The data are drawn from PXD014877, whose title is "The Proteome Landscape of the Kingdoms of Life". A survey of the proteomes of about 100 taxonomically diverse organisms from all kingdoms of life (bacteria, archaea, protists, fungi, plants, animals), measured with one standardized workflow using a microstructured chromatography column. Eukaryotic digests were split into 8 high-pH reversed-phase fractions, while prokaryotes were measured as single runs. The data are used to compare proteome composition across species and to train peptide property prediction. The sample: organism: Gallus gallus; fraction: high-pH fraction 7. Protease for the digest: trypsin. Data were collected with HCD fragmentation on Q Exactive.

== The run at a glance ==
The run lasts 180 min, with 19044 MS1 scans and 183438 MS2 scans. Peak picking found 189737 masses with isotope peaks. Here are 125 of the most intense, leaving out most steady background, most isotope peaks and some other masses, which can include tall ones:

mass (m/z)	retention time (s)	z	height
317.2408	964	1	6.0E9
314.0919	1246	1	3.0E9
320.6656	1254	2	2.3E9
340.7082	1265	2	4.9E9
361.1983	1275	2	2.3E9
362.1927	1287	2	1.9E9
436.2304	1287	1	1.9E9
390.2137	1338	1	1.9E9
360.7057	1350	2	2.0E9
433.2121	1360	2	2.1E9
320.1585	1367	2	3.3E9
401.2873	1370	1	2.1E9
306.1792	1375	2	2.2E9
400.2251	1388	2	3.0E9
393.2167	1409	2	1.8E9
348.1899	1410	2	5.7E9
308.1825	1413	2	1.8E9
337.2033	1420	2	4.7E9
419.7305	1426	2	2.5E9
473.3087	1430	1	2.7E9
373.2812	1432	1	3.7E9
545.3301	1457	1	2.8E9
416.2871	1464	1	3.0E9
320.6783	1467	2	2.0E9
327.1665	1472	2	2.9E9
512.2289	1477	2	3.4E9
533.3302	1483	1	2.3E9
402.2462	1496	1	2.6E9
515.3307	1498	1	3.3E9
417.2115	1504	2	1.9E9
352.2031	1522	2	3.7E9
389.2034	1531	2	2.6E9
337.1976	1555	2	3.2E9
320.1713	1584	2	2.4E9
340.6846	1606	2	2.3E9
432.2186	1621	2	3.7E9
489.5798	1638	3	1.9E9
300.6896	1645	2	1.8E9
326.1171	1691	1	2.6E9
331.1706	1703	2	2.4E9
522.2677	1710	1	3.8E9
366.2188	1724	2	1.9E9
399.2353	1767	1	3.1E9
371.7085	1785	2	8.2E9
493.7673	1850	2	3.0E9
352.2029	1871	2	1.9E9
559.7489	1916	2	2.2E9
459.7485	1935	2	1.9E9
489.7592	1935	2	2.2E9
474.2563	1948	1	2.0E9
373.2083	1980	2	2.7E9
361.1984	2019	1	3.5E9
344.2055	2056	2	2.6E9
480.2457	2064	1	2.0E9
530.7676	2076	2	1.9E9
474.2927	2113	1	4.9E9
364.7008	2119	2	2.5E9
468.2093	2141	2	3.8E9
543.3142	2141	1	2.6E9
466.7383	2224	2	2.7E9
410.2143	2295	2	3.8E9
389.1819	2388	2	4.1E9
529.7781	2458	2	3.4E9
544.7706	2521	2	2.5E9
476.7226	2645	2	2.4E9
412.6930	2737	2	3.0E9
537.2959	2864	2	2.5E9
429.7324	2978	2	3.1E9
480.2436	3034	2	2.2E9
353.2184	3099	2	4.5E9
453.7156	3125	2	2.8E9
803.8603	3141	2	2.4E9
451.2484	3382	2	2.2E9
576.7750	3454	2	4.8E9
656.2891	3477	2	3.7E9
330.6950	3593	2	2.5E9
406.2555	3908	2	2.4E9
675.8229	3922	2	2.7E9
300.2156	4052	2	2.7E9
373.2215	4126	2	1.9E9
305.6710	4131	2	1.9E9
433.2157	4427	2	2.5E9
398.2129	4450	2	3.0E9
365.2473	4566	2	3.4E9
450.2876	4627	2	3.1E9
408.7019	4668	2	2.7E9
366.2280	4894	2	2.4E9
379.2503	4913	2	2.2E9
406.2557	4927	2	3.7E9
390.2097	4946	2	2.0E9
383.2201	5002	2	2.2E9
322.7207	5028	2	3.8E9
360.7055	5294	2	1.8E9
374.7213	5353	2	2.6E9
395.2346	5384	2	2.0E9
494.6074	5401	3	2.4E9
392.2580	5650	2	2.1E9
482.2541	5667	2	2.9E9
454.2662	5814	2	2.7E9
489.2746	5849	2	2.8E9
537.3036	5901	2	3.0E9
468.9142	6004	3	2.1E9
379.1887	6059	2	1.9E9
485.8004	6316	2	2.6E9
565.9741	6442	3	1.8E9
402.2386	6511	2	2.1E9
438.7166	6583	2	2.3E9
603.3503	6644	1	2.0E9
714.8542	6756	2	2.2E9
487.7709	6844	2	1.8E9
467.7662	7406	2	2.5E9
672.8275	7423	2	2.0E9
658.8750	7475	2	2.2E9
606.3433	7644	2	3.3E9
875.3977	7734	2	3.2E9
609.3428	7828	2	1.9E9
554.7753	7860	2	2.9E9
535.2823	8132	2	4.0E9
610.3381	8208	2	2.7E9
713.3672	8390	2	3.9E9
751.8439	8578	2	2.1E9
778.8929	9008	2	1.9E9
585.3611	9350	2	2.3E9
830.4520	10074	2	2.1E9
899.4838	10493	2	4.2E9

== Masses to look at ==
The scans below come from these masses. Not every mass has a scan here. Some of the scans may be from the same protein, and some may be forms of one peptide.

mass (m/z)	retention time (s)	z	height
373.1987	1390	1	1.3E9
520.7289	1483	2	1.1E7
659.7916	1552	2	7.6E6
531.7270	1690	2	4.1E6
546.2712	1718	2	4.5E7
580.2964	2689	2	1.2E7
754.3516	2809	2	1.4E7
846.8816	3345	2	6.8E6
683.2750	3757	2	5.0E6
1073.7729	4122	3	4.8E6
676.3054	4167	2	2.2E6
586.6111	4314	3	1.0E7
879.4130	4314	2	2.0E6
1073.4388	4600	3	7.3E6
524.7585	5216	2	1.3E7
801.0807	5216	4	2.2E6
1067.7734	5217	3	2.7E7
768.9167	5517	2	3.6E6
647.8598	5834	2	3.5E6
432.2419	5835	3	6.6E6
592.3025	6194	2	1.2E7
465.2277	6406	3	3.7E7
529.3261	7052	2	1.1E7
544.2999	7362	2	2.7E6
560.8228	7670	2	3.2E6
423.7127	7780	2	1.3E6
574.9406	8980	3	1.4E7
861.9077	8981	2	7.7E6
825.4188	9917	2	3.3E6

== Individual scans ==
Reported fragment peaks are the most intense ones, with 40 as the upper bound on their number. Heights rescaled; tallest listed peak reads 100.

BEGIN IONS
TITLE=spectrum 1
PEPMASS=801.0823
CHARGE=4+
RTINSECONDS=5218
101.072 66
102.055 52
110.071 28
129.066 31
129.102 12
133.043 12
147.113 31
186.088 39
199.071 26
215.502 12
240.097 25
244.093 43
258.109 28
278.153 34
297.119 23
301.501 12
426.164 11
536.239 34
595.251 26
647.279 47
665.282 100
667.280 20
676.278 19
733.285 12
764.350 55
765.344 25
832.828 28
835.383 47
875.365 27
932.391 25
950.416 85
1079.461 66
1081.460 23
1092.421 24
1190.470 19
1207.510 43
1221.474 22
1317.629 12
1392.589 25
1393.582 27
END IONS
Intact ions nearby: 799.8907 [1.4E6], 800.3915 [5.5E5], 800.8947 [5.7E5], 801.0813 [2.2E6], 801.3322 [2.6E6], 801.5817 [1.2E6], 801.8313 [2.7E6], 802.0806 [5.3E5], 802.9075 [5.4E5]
Ranking: {"ESDPVHPMGC[Carbamidomethyl]EQDQAQGQQEDAVEEEMK": 0.90}
Fragment matches:
101.072	immonium Q
102.055	a1
110.071	immonium H
129.102	y1-H2O
133.043	immonium C(cam)
147.113	y1
186.088	internal-QG
199.071	b2-H2O
240.097	internal-EQ-H2O
244.093	internal-QD
258.109	internal-EQ
278.153	y2
536.239	y4
595.251	y10-H2O++
647.279	b6-H2O
665.282	b6
764.350	y6
832.828	b15-NH3++
835.383	y7
875.365	b8-H2O
932.391	b9-H2O
950.416	b9
1079.461	y9
1092.421	b10-H2O
1190.470	y10-NH3
1207.510	y10
1221.474	b11-H2O
1392.589	y12
1393.582	y12 isotope

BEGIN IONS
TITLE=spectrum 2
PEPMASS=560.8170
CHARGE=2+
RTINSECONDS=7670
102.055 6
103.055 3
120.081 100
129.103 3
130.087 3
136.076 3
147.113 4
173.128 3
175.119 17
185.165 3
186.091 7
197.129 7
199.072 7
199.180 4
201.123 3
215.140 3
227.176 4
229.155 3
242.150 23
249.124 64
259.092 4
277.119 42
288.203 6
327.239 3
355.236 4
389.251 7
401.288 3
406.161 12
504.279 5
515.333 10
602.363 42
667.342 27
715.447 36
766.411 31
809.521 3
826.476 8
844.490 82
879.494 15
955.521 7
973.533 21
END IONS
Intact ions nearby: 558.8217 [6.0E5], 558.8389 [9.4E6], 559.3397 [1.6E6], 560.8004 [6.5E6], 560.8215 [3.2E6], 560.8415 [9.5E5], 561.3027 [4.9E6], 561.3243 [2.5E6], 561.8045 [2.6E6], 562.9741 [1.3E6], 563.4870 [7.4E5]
Ranking: {"GALLVYDITR": 0.90}
Fragment matches:
136.076	immonium Y
175.119	y1
242.150	b3
327.239	a4
355.236	b4
389.251	y3
504.279	y4
667.342	y5
766.411	y6
879.494	y7

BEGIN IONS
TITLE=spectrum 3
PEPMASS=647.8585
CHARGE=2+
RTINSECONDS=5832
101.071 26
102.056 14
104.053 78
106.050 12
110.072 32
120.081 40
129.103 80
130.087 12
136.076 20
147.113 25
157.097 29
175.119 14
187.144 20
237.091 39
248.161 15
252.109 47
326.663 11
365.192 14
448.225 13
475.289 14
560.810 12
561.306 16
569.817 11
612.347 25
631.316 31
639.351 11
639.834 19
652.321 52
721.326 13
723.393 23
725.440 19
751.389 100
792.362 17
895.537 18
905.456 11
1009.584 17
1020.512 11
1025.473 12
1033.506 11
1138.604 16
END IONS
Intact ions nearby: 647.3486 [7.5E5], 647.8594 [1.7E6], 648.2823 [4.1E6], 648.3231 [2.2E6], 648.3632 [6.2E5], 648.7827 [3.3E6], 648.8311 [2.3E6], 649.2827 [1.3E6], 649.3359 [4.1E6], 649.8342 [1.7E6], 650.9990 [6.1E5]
Ranking: {"GVENGLLHNLTK": 0.99}
Fragment matches:
102.056	immonium E
110.072	immonium H
129.103	a2
130.087	y1-NH3
147.113	y1
157.097	b2
248.161	y2
365.192	internal-LHN
475.289	y4
560.810	y10-H2O++
561.306	y10-NH3++
569.817	y10++
612.347	y5
639.351	precursor-NH3++
895.537	y8
1009.584	y9

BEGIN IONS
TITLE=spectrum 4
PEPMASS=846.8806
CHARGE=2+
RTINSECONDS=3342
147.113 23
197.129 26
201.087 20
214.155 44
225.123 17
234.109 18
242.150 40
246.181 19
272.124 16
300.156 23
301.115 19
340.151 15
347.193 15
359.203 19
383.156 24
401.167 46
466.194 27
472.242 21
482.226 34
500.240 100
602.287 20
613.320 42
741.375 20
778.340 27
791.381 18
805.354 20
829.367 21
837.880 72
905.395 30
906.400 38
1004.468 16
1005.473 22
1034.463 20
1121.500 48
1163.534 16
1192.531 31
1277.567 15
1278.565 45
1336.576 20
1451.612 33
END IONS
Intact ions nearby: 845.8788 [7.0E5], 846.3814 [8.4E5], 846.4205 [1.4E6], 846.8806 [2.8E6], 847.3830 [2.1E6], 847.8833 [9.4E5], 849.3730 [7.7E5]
Ranking: {"QLDGSASNEDDSVEVK": 0.99}
Fragment matches:
147.113	y1
214.155	a2
225.123	b2-NH3
242.150	b2
246.181	y2
340.151	b3-NH3
791.381	y7
837.880	precursor-H2O++
1034.463	y9
1121.500	y10
1192.531	y11
1336.576	y13
1451.612	y14

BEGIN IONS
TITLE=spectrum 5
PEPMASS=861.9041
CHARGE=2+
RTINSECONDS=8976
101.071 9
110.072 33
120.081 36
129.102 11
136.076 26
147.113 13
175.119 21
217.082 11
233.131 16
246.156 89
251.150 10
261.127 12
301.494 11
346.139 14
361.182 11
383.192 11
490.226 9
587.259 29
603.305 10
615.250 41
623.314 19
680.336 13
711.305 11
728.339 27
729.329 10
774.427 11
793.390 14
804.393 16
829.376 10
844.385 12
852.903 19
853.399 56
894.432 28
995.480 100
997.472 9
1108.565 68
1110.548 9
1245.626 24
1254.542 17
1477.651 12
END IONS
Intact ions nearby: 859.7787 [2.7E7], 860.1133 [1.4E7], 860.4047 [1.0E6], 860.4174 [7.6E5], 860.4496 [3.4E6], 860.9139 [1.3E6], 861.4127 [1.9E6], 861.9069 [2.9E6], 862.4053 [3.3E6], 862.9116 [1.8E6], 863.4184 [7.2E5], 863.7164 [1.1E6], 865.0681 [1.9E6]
Ranking: {"DTFNHLTTW[Trp->Kynurenin]LEDAR": 0.90}
Fragment matches:
110.072	immonium H
120.081	immonium F
175.119	y1
217.082	b2
246.156	y2
251.150	internal-HL
346.139	b3-H2O
361.182	y3
490.226	y4
587.259	a5
603.305	y5
615.250	b5
623.314	y10++
680.336	y11++
711.305	b6-NH3
728.339	b6
793.390	y6
804.393	y13++
829.376	b7
852.903	precursor-H2O++
853.399	precursor-NH3++
894.432	y7
995.480	y8
1108.565	y9
1245.626	y10
1477.651	b12

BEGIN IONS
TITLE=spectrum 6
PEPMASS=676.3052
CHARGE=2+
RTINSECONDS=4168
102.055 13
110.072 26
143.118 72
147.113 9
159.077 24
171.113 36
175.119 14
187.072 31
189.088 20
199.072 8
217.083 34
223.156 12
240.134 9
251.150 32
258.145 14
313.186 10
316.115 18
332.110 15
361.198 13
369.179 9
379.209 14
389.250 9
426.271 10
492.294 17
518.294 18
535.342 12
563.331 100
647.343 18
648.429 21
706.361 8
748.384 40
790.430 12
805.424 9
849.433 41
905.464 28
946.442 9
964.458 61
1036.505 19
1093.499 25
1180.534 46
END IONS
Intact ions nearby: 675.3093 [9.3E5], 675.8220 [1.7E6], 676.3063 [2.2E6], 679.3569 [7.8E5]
Ranking: {"DAEMDSQVESIK": 0.90}
Fragment matches:
102.055	immonium E
147.113	y1
159.077	a2
187.072	b2
316.115	b3
790.430	y7
905.464	y8
1036.505	y9
Apparently also in the isolation window: GLSEDTTEETLR (2+, m/z 675.82): b2 171.113, y1 175.119, b3 258.145, y3 389.250, y4 518.294, y6 748.384, y7 849.433, y8 964.458, y9 1093.499, y10 1180.534

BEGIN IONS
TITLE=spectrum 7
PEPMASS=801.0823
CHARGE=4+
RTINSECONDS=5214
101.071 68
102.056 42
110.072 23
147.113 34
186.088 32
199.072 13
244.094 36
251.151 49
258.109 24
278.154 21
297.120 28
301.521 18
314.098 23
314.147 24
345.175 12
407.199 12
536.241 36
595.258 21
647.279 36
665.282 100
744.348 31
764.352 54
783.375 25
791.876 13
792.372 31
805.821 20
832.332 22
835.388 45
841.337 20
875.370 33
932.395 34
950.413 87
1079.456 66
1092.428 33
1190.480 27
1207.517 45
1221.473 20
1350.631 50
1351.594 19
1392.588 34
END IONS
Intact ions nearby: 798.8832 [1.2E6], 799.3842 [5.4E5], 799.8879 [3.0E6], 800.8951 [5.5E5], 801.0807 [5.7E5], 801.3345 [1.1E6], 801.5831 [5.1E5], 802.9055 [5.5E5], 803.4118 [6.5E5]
Same precursor as scan 1 and at about the same time. The peaks in common include scan 1's y1, y2, y4, y6, y7, y9, y10 and y12.
Ranking: {"ESDPVHPMGC[Carbamidomethyl]EQDQAQGQQEDAVEEEMK": 0.90}
Fragment matches:
101.071	immonium Q
102.056	a1
110.072	immonium H
147.113	y1
186.088	internal-QG
199.072	b2-H2O
244.094	internal-QD
258.109	internal-EQ
278.154	y2
314.098	b3-H2O
314.147	internal-QGQ
407.199	y3
536.241	y4
595.258	y10-H2O++
647.279	b6-H2O
665.282	b6
764.352	y6
805.821	b14++
832.332	b15-H2O++
835.388	y7
841.337	b15++
875.370	b8-H2O
932.395	b9-H2O
950.413	b9
1079.456	y9
1092.428	b10-H2O
1190.480	y10-NH3
1207.517	y10
1221.473	b11-H2O
1392.588	y12

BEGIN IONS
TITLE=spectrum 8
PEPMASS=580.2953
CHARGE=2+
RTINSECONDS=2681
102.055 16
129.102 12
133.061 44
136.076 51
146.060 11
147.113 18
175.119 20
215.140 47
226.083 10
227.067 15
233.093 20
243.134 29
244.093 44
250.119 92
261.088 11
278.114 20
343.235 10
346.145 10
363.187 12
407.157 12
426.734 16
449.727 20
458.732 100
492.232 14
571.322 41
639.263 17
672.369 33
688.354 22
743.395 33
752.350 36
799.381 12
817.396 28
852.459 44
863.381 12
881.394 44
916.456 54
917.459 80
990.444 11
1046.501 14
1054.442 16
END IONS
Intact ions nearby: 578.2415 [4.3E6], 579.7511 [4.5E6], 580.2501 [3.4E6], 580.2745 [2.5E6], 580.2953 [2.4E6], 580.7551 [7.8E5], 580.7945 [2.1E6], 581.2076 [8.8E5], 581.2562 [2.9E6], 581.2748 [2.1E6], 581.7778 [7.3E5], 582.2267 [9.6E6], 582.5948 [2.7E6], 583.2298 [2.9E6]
Ranking: {"LESSPESSPVK": 0.99}
Fragment matches:
102.055	immonium E
129.102	y1-H2O
147.113	y1
215.140	a2
243.134	b2
343.235	y3
743.395	y7
917.459	y9
1046.501	y10

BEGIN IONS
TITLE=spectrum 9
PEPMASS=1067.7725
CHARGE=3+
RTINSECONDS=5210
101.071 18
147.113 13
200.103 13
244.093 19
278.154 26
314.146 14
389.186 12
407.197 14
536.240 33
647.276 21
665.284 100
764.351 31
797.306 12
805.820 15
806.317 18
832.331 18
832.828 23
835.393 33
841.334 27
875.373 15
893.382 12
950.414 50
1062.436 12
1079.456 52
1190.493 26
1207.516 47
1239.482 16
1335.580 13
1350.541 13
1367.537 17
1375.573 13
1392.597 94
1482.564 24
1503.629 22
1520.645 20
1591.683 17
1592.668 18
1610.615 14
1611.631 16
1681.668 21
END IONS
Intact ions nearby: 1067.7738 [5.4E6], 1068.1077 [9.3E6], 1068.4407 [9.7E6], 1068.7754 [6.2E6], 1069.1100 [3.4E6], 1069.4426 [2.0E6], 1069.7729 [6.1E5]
The same neutral mass as scan 1, at another charge and at about the same time. Shared peaks include scan 1's y1, y2, y4, y6, y7, y9, y10 and y12.
Ranking: {"ESDPVHPMGC[Carbamidomethyl]EQDQAQGQQEDAVEEEMK": 0.99}
Fragment matches:
101.071	immonium Q
147.113	y1
200.103	internal-QA
244.093	internal-QD
278.154	y2
314.146	internal-QGQ
389.186	y3-H2O
407.197	y3
536.240	y4
647.276	b6-H2O
665.284	b6
764.351	y6
797.306	b14-NH3++
805.820	b14++
806.317	b14++ isotope
832.331	b15-H2O++
832.828	b15-NH3++
835.393	y7
841.334	b15++
875.373	b8-H2O
893.382	b8
1062.436	y9-NH3
1079.456	y9
1190.493	y10-NH3
1207.516	y10
1239.482	b11
1335.580	y11
1367.537	b12
1375.573	y12-NH3
1392.597	y12
1482.564	b13
1503.629	y13-NH3
1520.645	y13
1591.683	y14
1610.615	b14
1611.631	b14 isotope
1681.668	b15

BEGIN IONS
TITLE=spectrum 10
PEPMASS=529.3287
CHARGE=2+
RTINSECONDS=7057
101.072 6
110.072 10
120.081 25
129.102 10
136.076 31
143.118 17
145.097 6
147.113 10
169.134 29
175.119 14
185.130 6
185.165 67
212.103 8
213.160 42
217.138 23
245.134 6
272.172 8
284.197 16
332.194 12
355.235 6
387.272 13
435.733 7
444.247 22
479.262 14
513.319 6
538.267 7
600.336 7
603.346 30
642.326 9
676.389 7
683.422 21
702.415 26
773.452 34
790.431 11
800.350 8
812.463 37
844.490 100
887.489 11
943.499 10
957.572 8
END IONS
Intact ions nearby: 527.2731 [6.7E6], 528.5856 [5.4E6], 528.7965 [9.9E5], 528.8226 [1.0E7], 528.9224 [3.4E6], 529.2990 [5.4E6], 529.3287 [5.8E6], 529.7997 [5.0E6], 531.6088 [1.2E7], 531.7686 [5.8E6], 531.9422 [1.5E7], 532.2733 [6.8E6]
Ranking: unassigned

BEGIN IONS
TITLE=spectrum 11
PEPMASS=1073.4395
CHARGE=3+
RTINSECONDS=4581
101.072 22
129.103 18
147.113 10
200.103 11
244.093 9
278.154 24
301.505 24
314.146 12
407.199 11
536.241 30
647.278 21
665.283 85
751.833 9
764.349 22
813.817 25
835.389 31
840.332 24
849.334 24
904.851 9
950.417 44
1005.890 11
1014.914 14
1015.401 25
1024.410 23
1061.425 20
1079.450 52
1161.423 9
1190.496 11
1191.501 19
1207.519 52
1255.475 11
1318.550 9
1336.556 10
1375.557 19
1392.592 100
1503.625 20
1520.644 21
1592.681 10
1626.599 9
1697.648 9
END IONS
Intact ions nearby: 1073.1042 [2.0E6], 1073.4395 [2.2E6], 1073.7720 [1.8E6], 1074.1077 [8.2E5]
Ranking: {"ESDPVHPM[Oxidation]GC[Carbamidomethyl]EQDQAQGQQEDAVEEEMK via the M+1 peak": 0.99}
Fragment matches:
101.072	immonium Q
129.103	y1-H2O
147.113	y1
200.103	internal-QA
244.093	internal-QD
278.154	y2
314.146	internal-QGQ
407.199	y3
536.241	y4
647.278	b6-H2O
665.283	b6
751.833	y13-H2O++
764.349	y6
813.817	b14++
835.389	y7
840.332	b15-H2O++
849.334	b15++
904.851	b16-NH3++
950.417	y8
1005.890	b18++
1061.425	y9-H2O
1079.450	y9
1190.496	y10-NH3
1191.501	y10-NH3 isotope
1207.519	y10
1255.475	b11
1318.550	y11-NH3
1336.556	y23-H2O++
1375.557	y12-NH3
1392.592	y12
1503.625	y13-NH3
1520.644	y13
1626.599	b14
1697.648	b15

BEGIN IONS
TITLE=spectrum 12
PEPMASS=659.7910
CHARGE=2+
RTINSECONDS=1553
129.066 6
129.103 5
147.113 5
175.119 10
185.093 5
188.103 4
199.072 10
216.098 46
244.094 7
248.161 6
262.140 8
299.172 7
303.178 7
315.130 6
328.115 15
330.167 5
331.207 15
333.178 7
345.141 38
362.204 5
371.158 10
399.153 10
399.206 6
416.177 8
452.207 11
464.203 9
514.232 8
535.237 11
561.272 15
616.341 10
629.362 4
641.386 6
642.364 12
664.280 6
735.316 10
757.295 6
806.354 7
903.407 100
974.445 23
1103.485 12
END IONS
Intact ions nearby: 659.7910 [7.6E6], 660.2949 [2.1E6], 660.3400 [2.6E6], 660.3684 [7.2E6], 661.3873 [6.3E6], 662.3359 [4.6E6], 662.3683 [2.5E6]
Ranking: {"TNEAPAAEASDDK": 0.99}
Fragment matches:
129.103	y1-H2O
147.113	y1
188.103	a2
199.072	b2-NH3
216.098	b2
244.094	internal-NE
262.140	y2
315.130	internal-NEA
328.115	b3-NH3
345.141	b3
399.153	b4-NH3
416.177	b4
452.207	y9++
464.203	y4
535.237	y5
664.280	y6
735.316	y7
806.354	y8
903.407	y9
974.445	y10
1103.485	y11

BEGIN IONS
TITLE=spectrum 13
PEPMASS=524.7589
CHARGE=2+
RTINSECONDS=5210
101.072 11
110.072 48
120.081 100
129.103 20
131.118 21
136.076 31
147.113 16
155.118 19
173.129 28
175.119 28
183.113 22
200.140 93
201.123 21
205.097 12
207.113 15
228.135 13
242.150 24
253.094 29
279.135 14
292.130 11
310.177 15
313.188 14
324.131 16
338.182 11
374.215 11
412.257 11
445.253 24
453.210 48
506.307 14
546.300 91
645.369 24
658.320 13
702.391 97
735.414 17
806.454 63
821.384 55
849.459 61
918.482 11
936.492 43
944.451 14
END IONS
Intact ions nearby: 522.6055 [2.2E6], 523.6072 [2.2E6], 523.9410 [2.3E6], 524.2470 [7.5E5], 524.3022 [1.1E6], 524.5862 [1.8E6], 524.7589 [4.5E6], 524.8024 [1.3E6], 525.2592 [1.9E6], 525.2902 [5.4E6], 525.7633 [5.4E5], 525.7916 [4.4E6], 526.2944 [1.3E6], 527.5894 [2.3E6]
Ranking: {"NIYNSFYK": 0.70}
Fragment matches:
120.081	immonium F
129.103	y1-H2O
136.076	immonium Y
147.113	y1
200.140	a2
228.135	b2
310.177	y2
658.320	y5
821.384	y6

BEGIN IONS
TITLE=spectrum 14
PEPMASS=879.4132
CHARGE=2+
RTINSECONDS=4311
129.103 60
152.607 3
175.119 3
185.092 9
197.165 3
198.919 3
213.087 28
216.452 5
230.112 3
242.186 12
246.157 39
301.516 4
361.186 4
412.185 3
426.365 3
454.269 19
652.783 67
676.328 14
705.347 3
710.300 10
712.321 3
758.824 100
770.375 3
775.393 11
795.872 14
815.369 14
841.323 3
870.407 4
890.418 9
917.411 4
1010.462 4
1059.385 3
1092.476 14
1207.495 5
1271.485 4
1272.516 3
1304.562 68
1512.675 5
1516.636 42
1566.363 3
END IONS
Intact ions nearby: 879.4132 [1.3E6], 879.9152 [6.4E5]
Ranking: {"KIPDPDSDDVSEVDAR": 0.99}
Fragment matches:
175.119	y1
185.092	internal-PD-CO
213.087	internal-PD
242.186	b2
246.157	y2
361.186	y3
454.269	b4
652.783	y12++
676.328	y6
710.300	y13++
758.824	y14++
775.393	y7
815.369	y15++
870.407	precursor-H2O++
890.418	y8
1092.476	y10
1207.495	y11
1304.562	y12
1512.675	b14
1516.636	y14

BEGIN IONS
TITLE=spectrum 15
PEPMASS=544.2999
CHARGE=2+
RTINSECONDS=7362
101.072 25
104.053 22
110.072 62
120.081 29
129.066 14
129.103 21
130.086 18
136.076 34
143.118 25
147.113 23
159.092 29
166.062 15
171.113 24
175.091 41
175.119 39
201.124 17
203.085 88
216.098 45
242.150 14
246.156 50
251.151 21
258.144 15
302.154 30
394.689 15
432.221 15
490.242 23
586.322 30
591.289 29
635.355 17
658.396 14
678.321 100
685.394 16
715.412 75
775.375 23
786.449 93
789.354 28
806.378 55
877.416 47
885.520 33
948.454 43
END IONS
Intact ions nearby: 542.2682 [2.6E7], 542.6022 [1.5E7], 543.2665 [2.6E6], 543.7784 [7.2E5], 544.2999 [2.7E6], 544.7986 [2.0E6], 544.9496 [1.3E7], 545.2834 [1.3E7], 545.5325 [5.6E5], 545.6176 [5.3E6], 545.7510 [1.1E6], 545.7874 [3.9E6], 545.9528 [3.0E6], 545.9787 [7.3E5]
Ranking: {"MAVAGLLADAR": 0.99}
Fragment matches:
104.053	immonium M
175.091	a2
175.119	y1
203.085	b2
242.150	internal-AVA
246.156	y2
302.154	b3
432.221	y4
658.396	y6
715.412	y7
786.449	y8
885.520	y9
Apparently also in the isolation window: TNLSAVVAAQSTWER (3+, m/z 544.95): b2 216.098, y3 490.242, b6 586.322, y4 591.289, y5 678.321, b7 685.394, y6 806.378, y7 877.416, y8 948.454

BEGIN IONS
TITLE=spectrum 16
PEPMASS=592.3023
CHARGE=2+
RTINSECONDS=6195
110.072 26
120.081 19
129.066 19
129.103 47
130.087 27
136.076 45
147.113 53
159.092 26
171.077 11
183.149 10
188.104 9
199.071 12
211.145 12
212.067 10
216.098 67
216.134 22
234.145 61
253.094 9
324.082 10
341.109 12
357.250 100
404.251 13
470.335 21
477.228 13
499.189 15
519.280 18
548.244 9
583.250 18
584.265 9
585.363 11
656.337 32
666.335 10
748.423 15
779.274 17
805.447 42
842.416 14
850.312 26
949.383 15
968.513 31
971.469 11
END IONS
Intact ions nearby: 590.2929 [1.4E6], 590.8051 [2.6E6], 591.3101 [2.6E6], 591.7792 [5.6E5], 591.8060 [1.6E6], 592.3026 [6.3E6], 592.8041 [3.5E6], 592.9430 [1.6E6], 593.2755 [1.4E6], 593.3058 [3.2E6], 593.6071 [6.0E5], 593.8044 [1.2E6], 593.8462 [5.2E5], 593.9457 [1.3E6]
Ranking: {"TNYGYDIPLK": 0.99}
Fragment matches:
129.103	y1-H2O
130.087	y1-NH3
136.076	immonium Y
147.113	y1
183.149	internal-IP-CO
188.104	a2
199.071	b2-NH3
211.145	internal-IP
216.098	b2
357.250	y3
470.335	y4
585.363	y5
748.423	y6
805.447	y7
968.513	y8

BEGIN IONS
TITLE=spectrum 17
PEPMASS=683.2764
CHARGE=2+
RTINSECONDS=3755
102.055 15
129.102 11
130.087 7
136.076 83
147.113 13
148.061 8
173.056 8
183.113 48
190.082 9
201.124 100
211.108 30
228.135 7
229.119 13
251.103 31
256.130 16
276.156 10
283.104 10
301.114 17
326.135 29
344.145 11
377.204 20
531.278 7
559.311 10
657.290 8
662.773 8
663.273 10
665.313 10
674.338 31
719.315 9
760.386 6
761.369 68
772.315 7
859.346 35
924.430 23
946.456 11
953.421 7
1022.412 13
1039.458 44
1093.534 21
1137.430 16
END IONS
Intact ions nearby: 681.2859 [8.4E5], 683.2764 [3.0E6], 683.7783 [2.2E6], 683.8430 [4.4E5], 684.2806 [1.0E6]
Ranking: {"EVDYSDS[Phospho]LTEK": 0.98}
Fragment matches:
102.055	a1
129.102	y1-H2O
130.087	y1-NH3
136.076	immonium Y
147.113	y1
201.124	a2
211.108	b2-H2O
229.119	b2
251.103	internal-YS
276.156	y2
326.135	b3-H2O
344.145	b3
377.204	y3
559.311	y5-H3PO4
657.290	y5
674.338	y6-H3PO4
761.369	y7-H3PO4
772.315	y6
859.346	y7
924.430	y8-H3PO4
1022.412	y8
1039.458	y9-H3PO4
1137.430	y9

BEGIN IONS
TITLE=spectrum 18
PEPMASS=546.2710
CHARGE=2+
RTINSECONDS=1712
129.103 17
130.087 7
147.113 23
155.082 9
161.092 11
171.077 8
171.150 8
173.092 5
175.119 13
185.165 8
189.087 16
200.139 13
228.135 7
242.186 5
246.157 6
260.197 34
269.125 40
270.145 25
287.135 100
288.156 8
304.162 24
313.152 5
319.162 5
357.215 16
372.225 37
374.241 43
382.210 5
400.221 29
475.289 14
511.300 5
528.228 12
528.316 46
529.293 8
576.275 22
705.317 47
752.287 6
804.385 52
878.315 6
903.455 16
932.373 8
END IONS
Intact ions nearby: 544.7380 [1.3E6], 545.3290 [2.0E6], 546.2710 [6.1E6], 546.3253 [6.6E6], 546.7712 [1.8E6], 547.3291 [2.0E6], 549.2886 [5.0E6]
Ranking: {"TSVVESNEAR": 0.99}
Fragment matches:
161.092	a2
171.077	b2-H2O
175.119	y1
189.087	b2
246.157	y2
270.145	b3-H2O
288.156	b3
576.275	y5
705.317	y6
804.385	y7
903.455	y8

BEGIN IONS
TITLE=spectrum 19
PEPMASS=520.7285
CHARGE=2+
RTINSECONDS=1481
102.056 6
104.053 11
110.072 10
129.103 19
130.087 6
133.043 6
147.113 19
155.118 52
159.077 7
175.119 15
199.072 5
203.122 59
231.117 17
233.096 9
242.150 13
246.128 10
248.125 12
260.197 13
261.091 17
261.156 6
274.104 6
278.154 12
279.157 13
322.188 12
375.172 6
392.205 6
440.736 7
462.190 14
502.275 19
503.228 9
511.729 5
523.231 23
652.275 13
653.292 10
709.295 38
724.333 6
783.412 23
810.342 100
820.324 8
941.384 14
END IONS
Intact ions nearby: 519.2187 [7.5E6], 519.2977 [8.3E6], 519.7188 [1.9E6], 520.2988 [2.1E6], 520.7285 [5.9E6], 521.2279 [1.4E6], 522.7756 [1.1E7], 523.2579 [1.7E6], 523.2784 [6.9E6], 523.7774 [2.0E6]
Ranking: {"VMTGESC[Carbamidomethyl]TR": 0.99}
Fragment matches:
102.056	immonium E
104.053	immonium M
133.043	immonium C(cam)
159.077	internal-TG
175.119	y1
203.122	a2
231.117	b2
233.096	internal-MT
274.104	internal-GES
462.190	y8-H2O++
511.729	precursor-H2O++
523.231	y4
652.275	y5
709.295	y6
810.342	y7
941.384	y8

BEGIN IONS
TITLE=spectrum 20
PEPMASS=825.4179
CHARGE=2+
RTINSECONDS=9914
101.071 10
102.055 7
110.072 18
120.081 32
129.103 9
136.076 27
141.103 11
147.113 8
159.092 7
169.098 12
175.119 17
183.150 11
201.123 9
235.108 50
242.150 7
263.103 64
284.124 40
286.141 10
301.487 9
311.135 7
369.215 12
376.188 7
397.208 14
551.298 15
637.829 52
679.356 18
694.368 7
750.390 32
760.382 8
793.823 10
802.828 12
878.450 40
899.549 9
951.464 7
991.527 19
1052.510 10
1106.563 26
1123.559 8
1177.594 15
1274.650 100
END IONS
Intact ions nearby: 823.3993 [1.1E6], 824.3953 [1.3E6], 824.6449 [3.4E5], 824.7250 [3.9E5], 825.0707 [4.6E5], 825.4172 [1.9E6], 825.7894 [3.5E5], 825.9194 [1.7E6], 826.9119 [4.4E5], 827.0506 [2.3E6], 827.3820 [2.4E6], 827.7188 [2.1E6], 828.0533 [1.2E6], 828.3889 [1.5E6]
Ranking: {"DFLPADIQAQFAASR": 0.99}
Fragment matches:
101.071	immonium Q
120.081	immonium F
141.103	internal-PA-CO
169.098	internal-PA
175.119	y1
235.108	a2
242.150	internal-IQ
263.103	b2
284.124	internal-PAD
376.188	b3
397.208	internal-LPAD
551.298	y5
637.829	y12++
679.356	y6
694.368	y13++
750.390	y7
878.450	y8
991.527	y9
1106.563	y10
1177.594	y11
1274.650	y12

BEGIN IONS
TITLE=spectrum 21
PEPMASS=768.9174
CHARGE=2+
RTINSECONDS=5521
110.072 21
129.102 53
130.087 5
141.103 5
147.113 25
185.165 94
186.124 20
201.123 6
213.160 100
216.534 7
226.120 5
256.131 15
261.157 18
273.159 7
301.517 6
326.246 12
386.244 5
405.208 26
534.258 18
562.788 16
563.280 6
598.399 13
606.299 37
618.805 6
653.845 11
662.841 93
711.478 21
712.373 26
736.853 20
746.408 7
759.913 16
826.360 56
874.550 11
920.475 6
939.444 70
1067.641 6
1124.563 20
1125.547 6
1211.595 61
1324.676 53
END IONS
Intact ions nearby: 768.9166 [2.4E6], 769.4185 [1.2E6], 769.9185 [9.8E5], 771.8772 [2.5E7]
Ranking: {"LVLSK[Carbamidomethyl]LYEEGSNK": 0.90}
Fragment matches:
129.102	y1-H2O
130.087	y1-NH3
147.113	y1
185.165	a2
201.123	internal-LS
213.160	b2
261.157	y2
273.159	internal-SK[Carbamidomethyl]
326.246	b3
405.208	y4
534.258	y5
562.788	y9++
598.399	b5
606.299	y10++
653.845	y11-H2O++
662.841	y11++
711.478	b6
712.373	y12++
759.913	precursor-H2O++
826.360	y7
874.550	b7
939.444	y8
1124.563	y9
1211.595	y10
1324.676	y11

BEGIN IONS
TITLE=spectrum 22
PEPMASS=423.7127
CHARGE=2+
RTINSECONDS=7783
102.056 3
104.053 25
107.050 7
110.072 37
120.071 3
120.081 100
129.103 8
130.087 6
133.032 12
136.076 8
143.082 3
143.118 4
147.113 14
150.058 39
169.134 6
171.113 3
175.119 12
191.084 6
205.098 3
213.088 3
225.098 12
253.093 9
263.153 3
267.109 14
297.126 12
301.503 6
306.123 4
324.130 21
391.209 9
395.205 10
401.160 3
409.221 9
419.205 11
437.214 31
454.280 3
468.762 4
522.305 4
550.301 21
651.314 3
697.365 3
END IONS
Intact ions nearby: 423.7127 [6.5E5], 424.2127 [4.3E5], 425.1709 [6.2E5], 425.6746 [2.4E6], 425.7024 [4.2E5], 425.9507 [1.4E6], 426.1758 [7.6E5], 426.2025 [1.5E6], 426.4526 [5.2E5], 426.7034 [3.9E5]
Ranking: {"EHGLIFM": 0.95}
Fragment matches:
102.056	a1
104.053	immonium M
110.072	immonium H
120.081	immonium F
143.118	internal-GL-CO
150.058	y1
171.113	internal-GL
267.109	b2
297.126	y2
306.123	b3-H2O
324.130	b3
409.221	a4
419.205	b4-H2O
437.214	b4
522.305	a5
550.301	b5
697.365	b6

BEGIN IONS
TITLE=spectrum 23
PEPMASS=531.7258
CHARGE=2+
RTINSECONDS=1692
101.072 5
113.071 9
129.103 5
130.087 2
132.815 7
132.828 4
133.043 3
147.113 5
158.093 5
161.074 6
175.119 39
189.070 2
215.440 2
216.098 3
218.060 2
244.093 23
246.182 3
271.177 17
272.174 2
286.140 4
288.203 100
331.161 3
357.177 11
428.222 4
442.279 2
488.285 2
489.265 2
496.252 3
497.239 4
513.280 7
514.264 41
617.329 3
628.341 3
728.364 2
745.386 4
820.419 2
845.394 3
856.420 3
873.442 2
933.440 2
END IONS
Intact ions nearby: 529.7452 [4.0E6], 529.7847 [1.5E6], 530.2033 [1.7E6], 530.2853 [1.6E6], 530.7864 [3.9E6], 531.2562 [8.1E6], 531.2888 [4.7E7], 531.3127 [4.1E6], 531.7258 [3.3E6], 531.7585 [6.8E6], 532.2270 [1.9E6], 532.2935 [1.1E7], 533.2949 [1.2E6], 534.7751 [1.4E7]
Ranking: {"C[Carbamidomethyl]GGC[Carbamidomethyl]GEAPVR": 0.55}
Fragment matches:
133.043	a1
158.093	y1-NH3
175.119	y1
218.060	b2
442.279	y4
628.341	y6
845.394	y8
Apparently also in the isolation window: GMQQENNLK (2+, m/z 531.26): y1 147.113, b2 189.070, y4 488.285, y5 617.329, y6 745.386, y7 873.442

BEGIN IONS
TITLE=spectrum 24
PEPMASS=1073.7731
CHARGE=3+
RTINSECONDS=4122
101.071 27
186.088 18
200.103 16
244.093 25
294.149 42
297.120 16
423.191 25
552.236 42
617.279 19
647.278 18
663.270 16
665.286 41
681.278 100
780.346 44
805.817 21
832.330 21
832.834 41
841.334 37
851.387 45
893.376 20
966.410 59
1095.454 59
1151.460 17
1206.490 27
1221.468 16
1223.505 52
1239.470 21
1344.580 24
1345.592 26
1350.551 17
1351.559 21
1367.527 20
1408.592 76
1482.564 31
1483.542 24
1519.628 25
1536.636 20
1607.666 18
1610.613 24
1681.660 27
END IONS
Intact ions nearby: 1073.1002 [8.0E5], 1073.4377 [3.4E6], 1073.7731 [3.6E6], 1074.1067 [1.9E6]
Ranking: {"ESDPVHPMGC[Carbamidomethyl]EQDQAQGQQEDAVEEEM[Oxidation]K via the M+2 peak": 0.99}
Fragment matches:
101.071	immonium Q
186.088	internal-QG
200.103	internal-QA
244.093	internal-QD
294.149	y2
423.191	y3
552.236	y4
617.279	y5-CH4SO
647.278	b6-H2O
663.270	y5-H2O
665.286	b6
681.278	y5
780.346	y6
805.817	b14++
832.330	b15-H2O++
832.834	b15-NH3++
841.334	b15++
851.387	y7
893.376	b8
966.410	y8
1095.454	y9
1206.490	y10-NH3
1221.468	b11-H2O
1223.505	y10
1239.470	b11
1351.559	y11
1367.527	b12
1408.592	y12
1482.564	b13
1519.628	y13-NH3
1536.636	y13
1607.666	y14
1610.613	b14
1681.660	b15

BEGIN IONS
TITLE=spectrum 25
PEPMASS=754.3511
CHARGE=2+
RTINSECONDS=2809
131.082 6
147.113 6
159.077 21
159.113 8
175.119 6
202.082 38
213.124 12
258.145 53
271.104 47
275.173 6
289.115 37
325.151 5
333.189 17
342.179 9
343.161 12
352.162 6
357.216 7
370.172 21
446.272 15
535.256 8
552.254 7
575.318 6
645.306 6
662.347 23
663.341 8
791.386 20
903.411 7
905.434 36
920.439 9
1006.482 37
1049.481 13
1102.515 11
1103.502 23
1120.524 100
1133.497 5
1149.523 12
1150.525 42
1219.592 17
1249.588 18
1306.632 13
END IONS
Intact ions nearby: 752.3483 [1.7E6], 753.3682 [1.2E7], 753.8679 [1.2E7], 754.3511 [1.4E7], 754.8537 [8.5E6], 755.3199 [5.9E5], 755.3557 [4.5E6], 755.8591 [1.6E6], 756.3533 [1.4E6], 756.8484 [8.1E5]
Ranking: {"SNSVNTNESELGTR": 0.99}
Fragment matches:
175.119	y1
202.082	b2
271.104	b3-H2O
289.115	b3
333.189	y3
370.172	b4-H2O
446.272	y4
552.254	y10-NH3++
575.318	y5
645.306	y12-NH3++
662.347	y6
791.386	y7
905.434	y8
1006.482	y9
1102.515	y10-H2O
1103.502	y10-NH3
1120.524	y10
1219.592	y11
1306.632	y12
Apparently also in the isolation window: SAVVTEQQQMEQK (2+, m/z 753.37): y1 147.113, b2 159.077, b3 258.145, y2 275.173, b4 357.216, y4 535.256, y9 1149.523

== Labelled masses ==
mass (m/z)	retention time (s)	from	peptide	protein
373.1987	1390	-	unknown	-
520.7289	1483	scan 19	VMTGESC[Carbamidomethyl]TR	CTU2
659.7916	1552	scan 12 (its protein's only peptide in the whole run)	TNEAPAAEASDDK	Non-histone chromosomal protein HMG-14A (P12902) (rests on one peptide)
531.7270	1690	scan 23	C[Carbamidomethyl]GGC[Carbamidomethyl]GEAPVR (uncertain)	CTU2, if the peptide is right
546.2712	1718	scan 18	TSVVESNEAR	ARFGAP2
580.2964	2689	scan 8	LESSPESSPVK	ESCO1
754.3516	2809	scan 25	SNSVNTNESELGTR	ESCO1
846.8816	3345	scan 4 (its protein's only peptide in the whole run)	QLDGSASNEDDSVEVK	MPHOSPH8 (rests on one peptide)
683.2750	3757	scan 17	EVDYSDS[Phospho]LTEK	SMARCA4
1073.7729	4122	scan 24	ESDPVHPMGC[Carbamidomethyl]EQDQAQGQQEDAVEEEM[Oxidation]K via the M+2 peak	MACROD2
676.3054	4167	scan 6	DAEMDSQVESIK	MACROD2
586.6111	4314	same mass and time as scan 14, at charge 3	KIPDPDSDDVSEVDAR	SMARCA4
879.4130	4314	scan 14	KIPDPDSDDVSEVDAR	SMARCA4
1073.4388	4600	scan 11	ESDPVHPM[Oxidation]GC[Carbamidomethyl]EQDQAQGQQEDAVEEEMK via the M+1 peak	MACROD2
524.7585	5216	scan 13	NIYNSFYK (uncertain)	SNX8, if the peptide is right
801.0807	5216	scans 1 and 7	ESDPVHPMGC[Carbamidomethyl]EQDQAQGQQEDAVEEEMK	MACROD2
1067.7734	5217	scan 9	ESDPVHPMGC[Carbamidomethyl]EQDQAQGQQEDAVEEEMK	MACROD2
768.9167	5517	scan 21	LVLSK[Carbamidomethyl]LYEEGSNK	PSMA3
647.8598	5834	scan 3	GVENGLLHNLTK	ESCO1
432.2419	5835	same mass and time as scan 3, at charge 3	GVENGLLHNLTK	ESCO1
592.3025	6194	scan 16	TNYGYDIPLK	PSMA3
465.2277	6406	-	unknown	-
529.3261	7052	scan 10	unknown	-
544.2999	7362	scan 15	MAVAGLLADAR	PSMA3
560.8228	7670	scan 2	GALLVYDITR	RAB2A (or a close relative)
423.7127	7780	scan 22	EHGLIFM	RAB2A (or a close relative)
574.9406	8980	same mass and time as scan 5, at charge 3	DTFNHLTTW[Trp->Kynurenin]LEDAR	RAB2A
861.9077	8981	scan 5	DTFNHLTTW[Trp->Kynurenin]LEDAR	RAB2A
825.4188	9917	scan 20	DFLPADIQAQFAASR	SNX8

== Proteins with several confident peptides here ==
- Scans 1, 6, 7, 9, 11 and 24: 2 peptides of Mono-ADP ribosylhydrolase 2 (MACROD2, A0A8V0ZC75). These scans cover residues 215-242 and 319-330 of its 339 residues.
- Scans 2, 5 and 22: 3 peptides of Ras-related protein Rab-2A (RAB2A, Q90965). These scans cover residues 81-90, 92-105 and 140-146 of its 212 residues. 2 of the peptides could also come from a close relative.
- Scans 3, 8 and 25: 3 peptides of Establishment of sister chromatid cohesion N-acetyltransferase 1 (ESCO1, A0A8V0XRI7). These scans cover residues 64-77, 504-515 and 530-540 of its 856 residues.
- Scans 14 and 17: 2 peptides of SWI/SNF-related matrix-associated actin-dependent regulator of chromatin subfamily A member 4 (SMARCA4, P51532, Homo sapiens). These scans cover residues 689-704 and 1376-1386 of its 1647 residues.
- Scans 15, 16 and 21: 3 peptides of Proteasome subunit alpha type (PSMA3, Q5ZLI2). These scans cover residues 53-65, 76-86 and 101-110 of its 255 residues.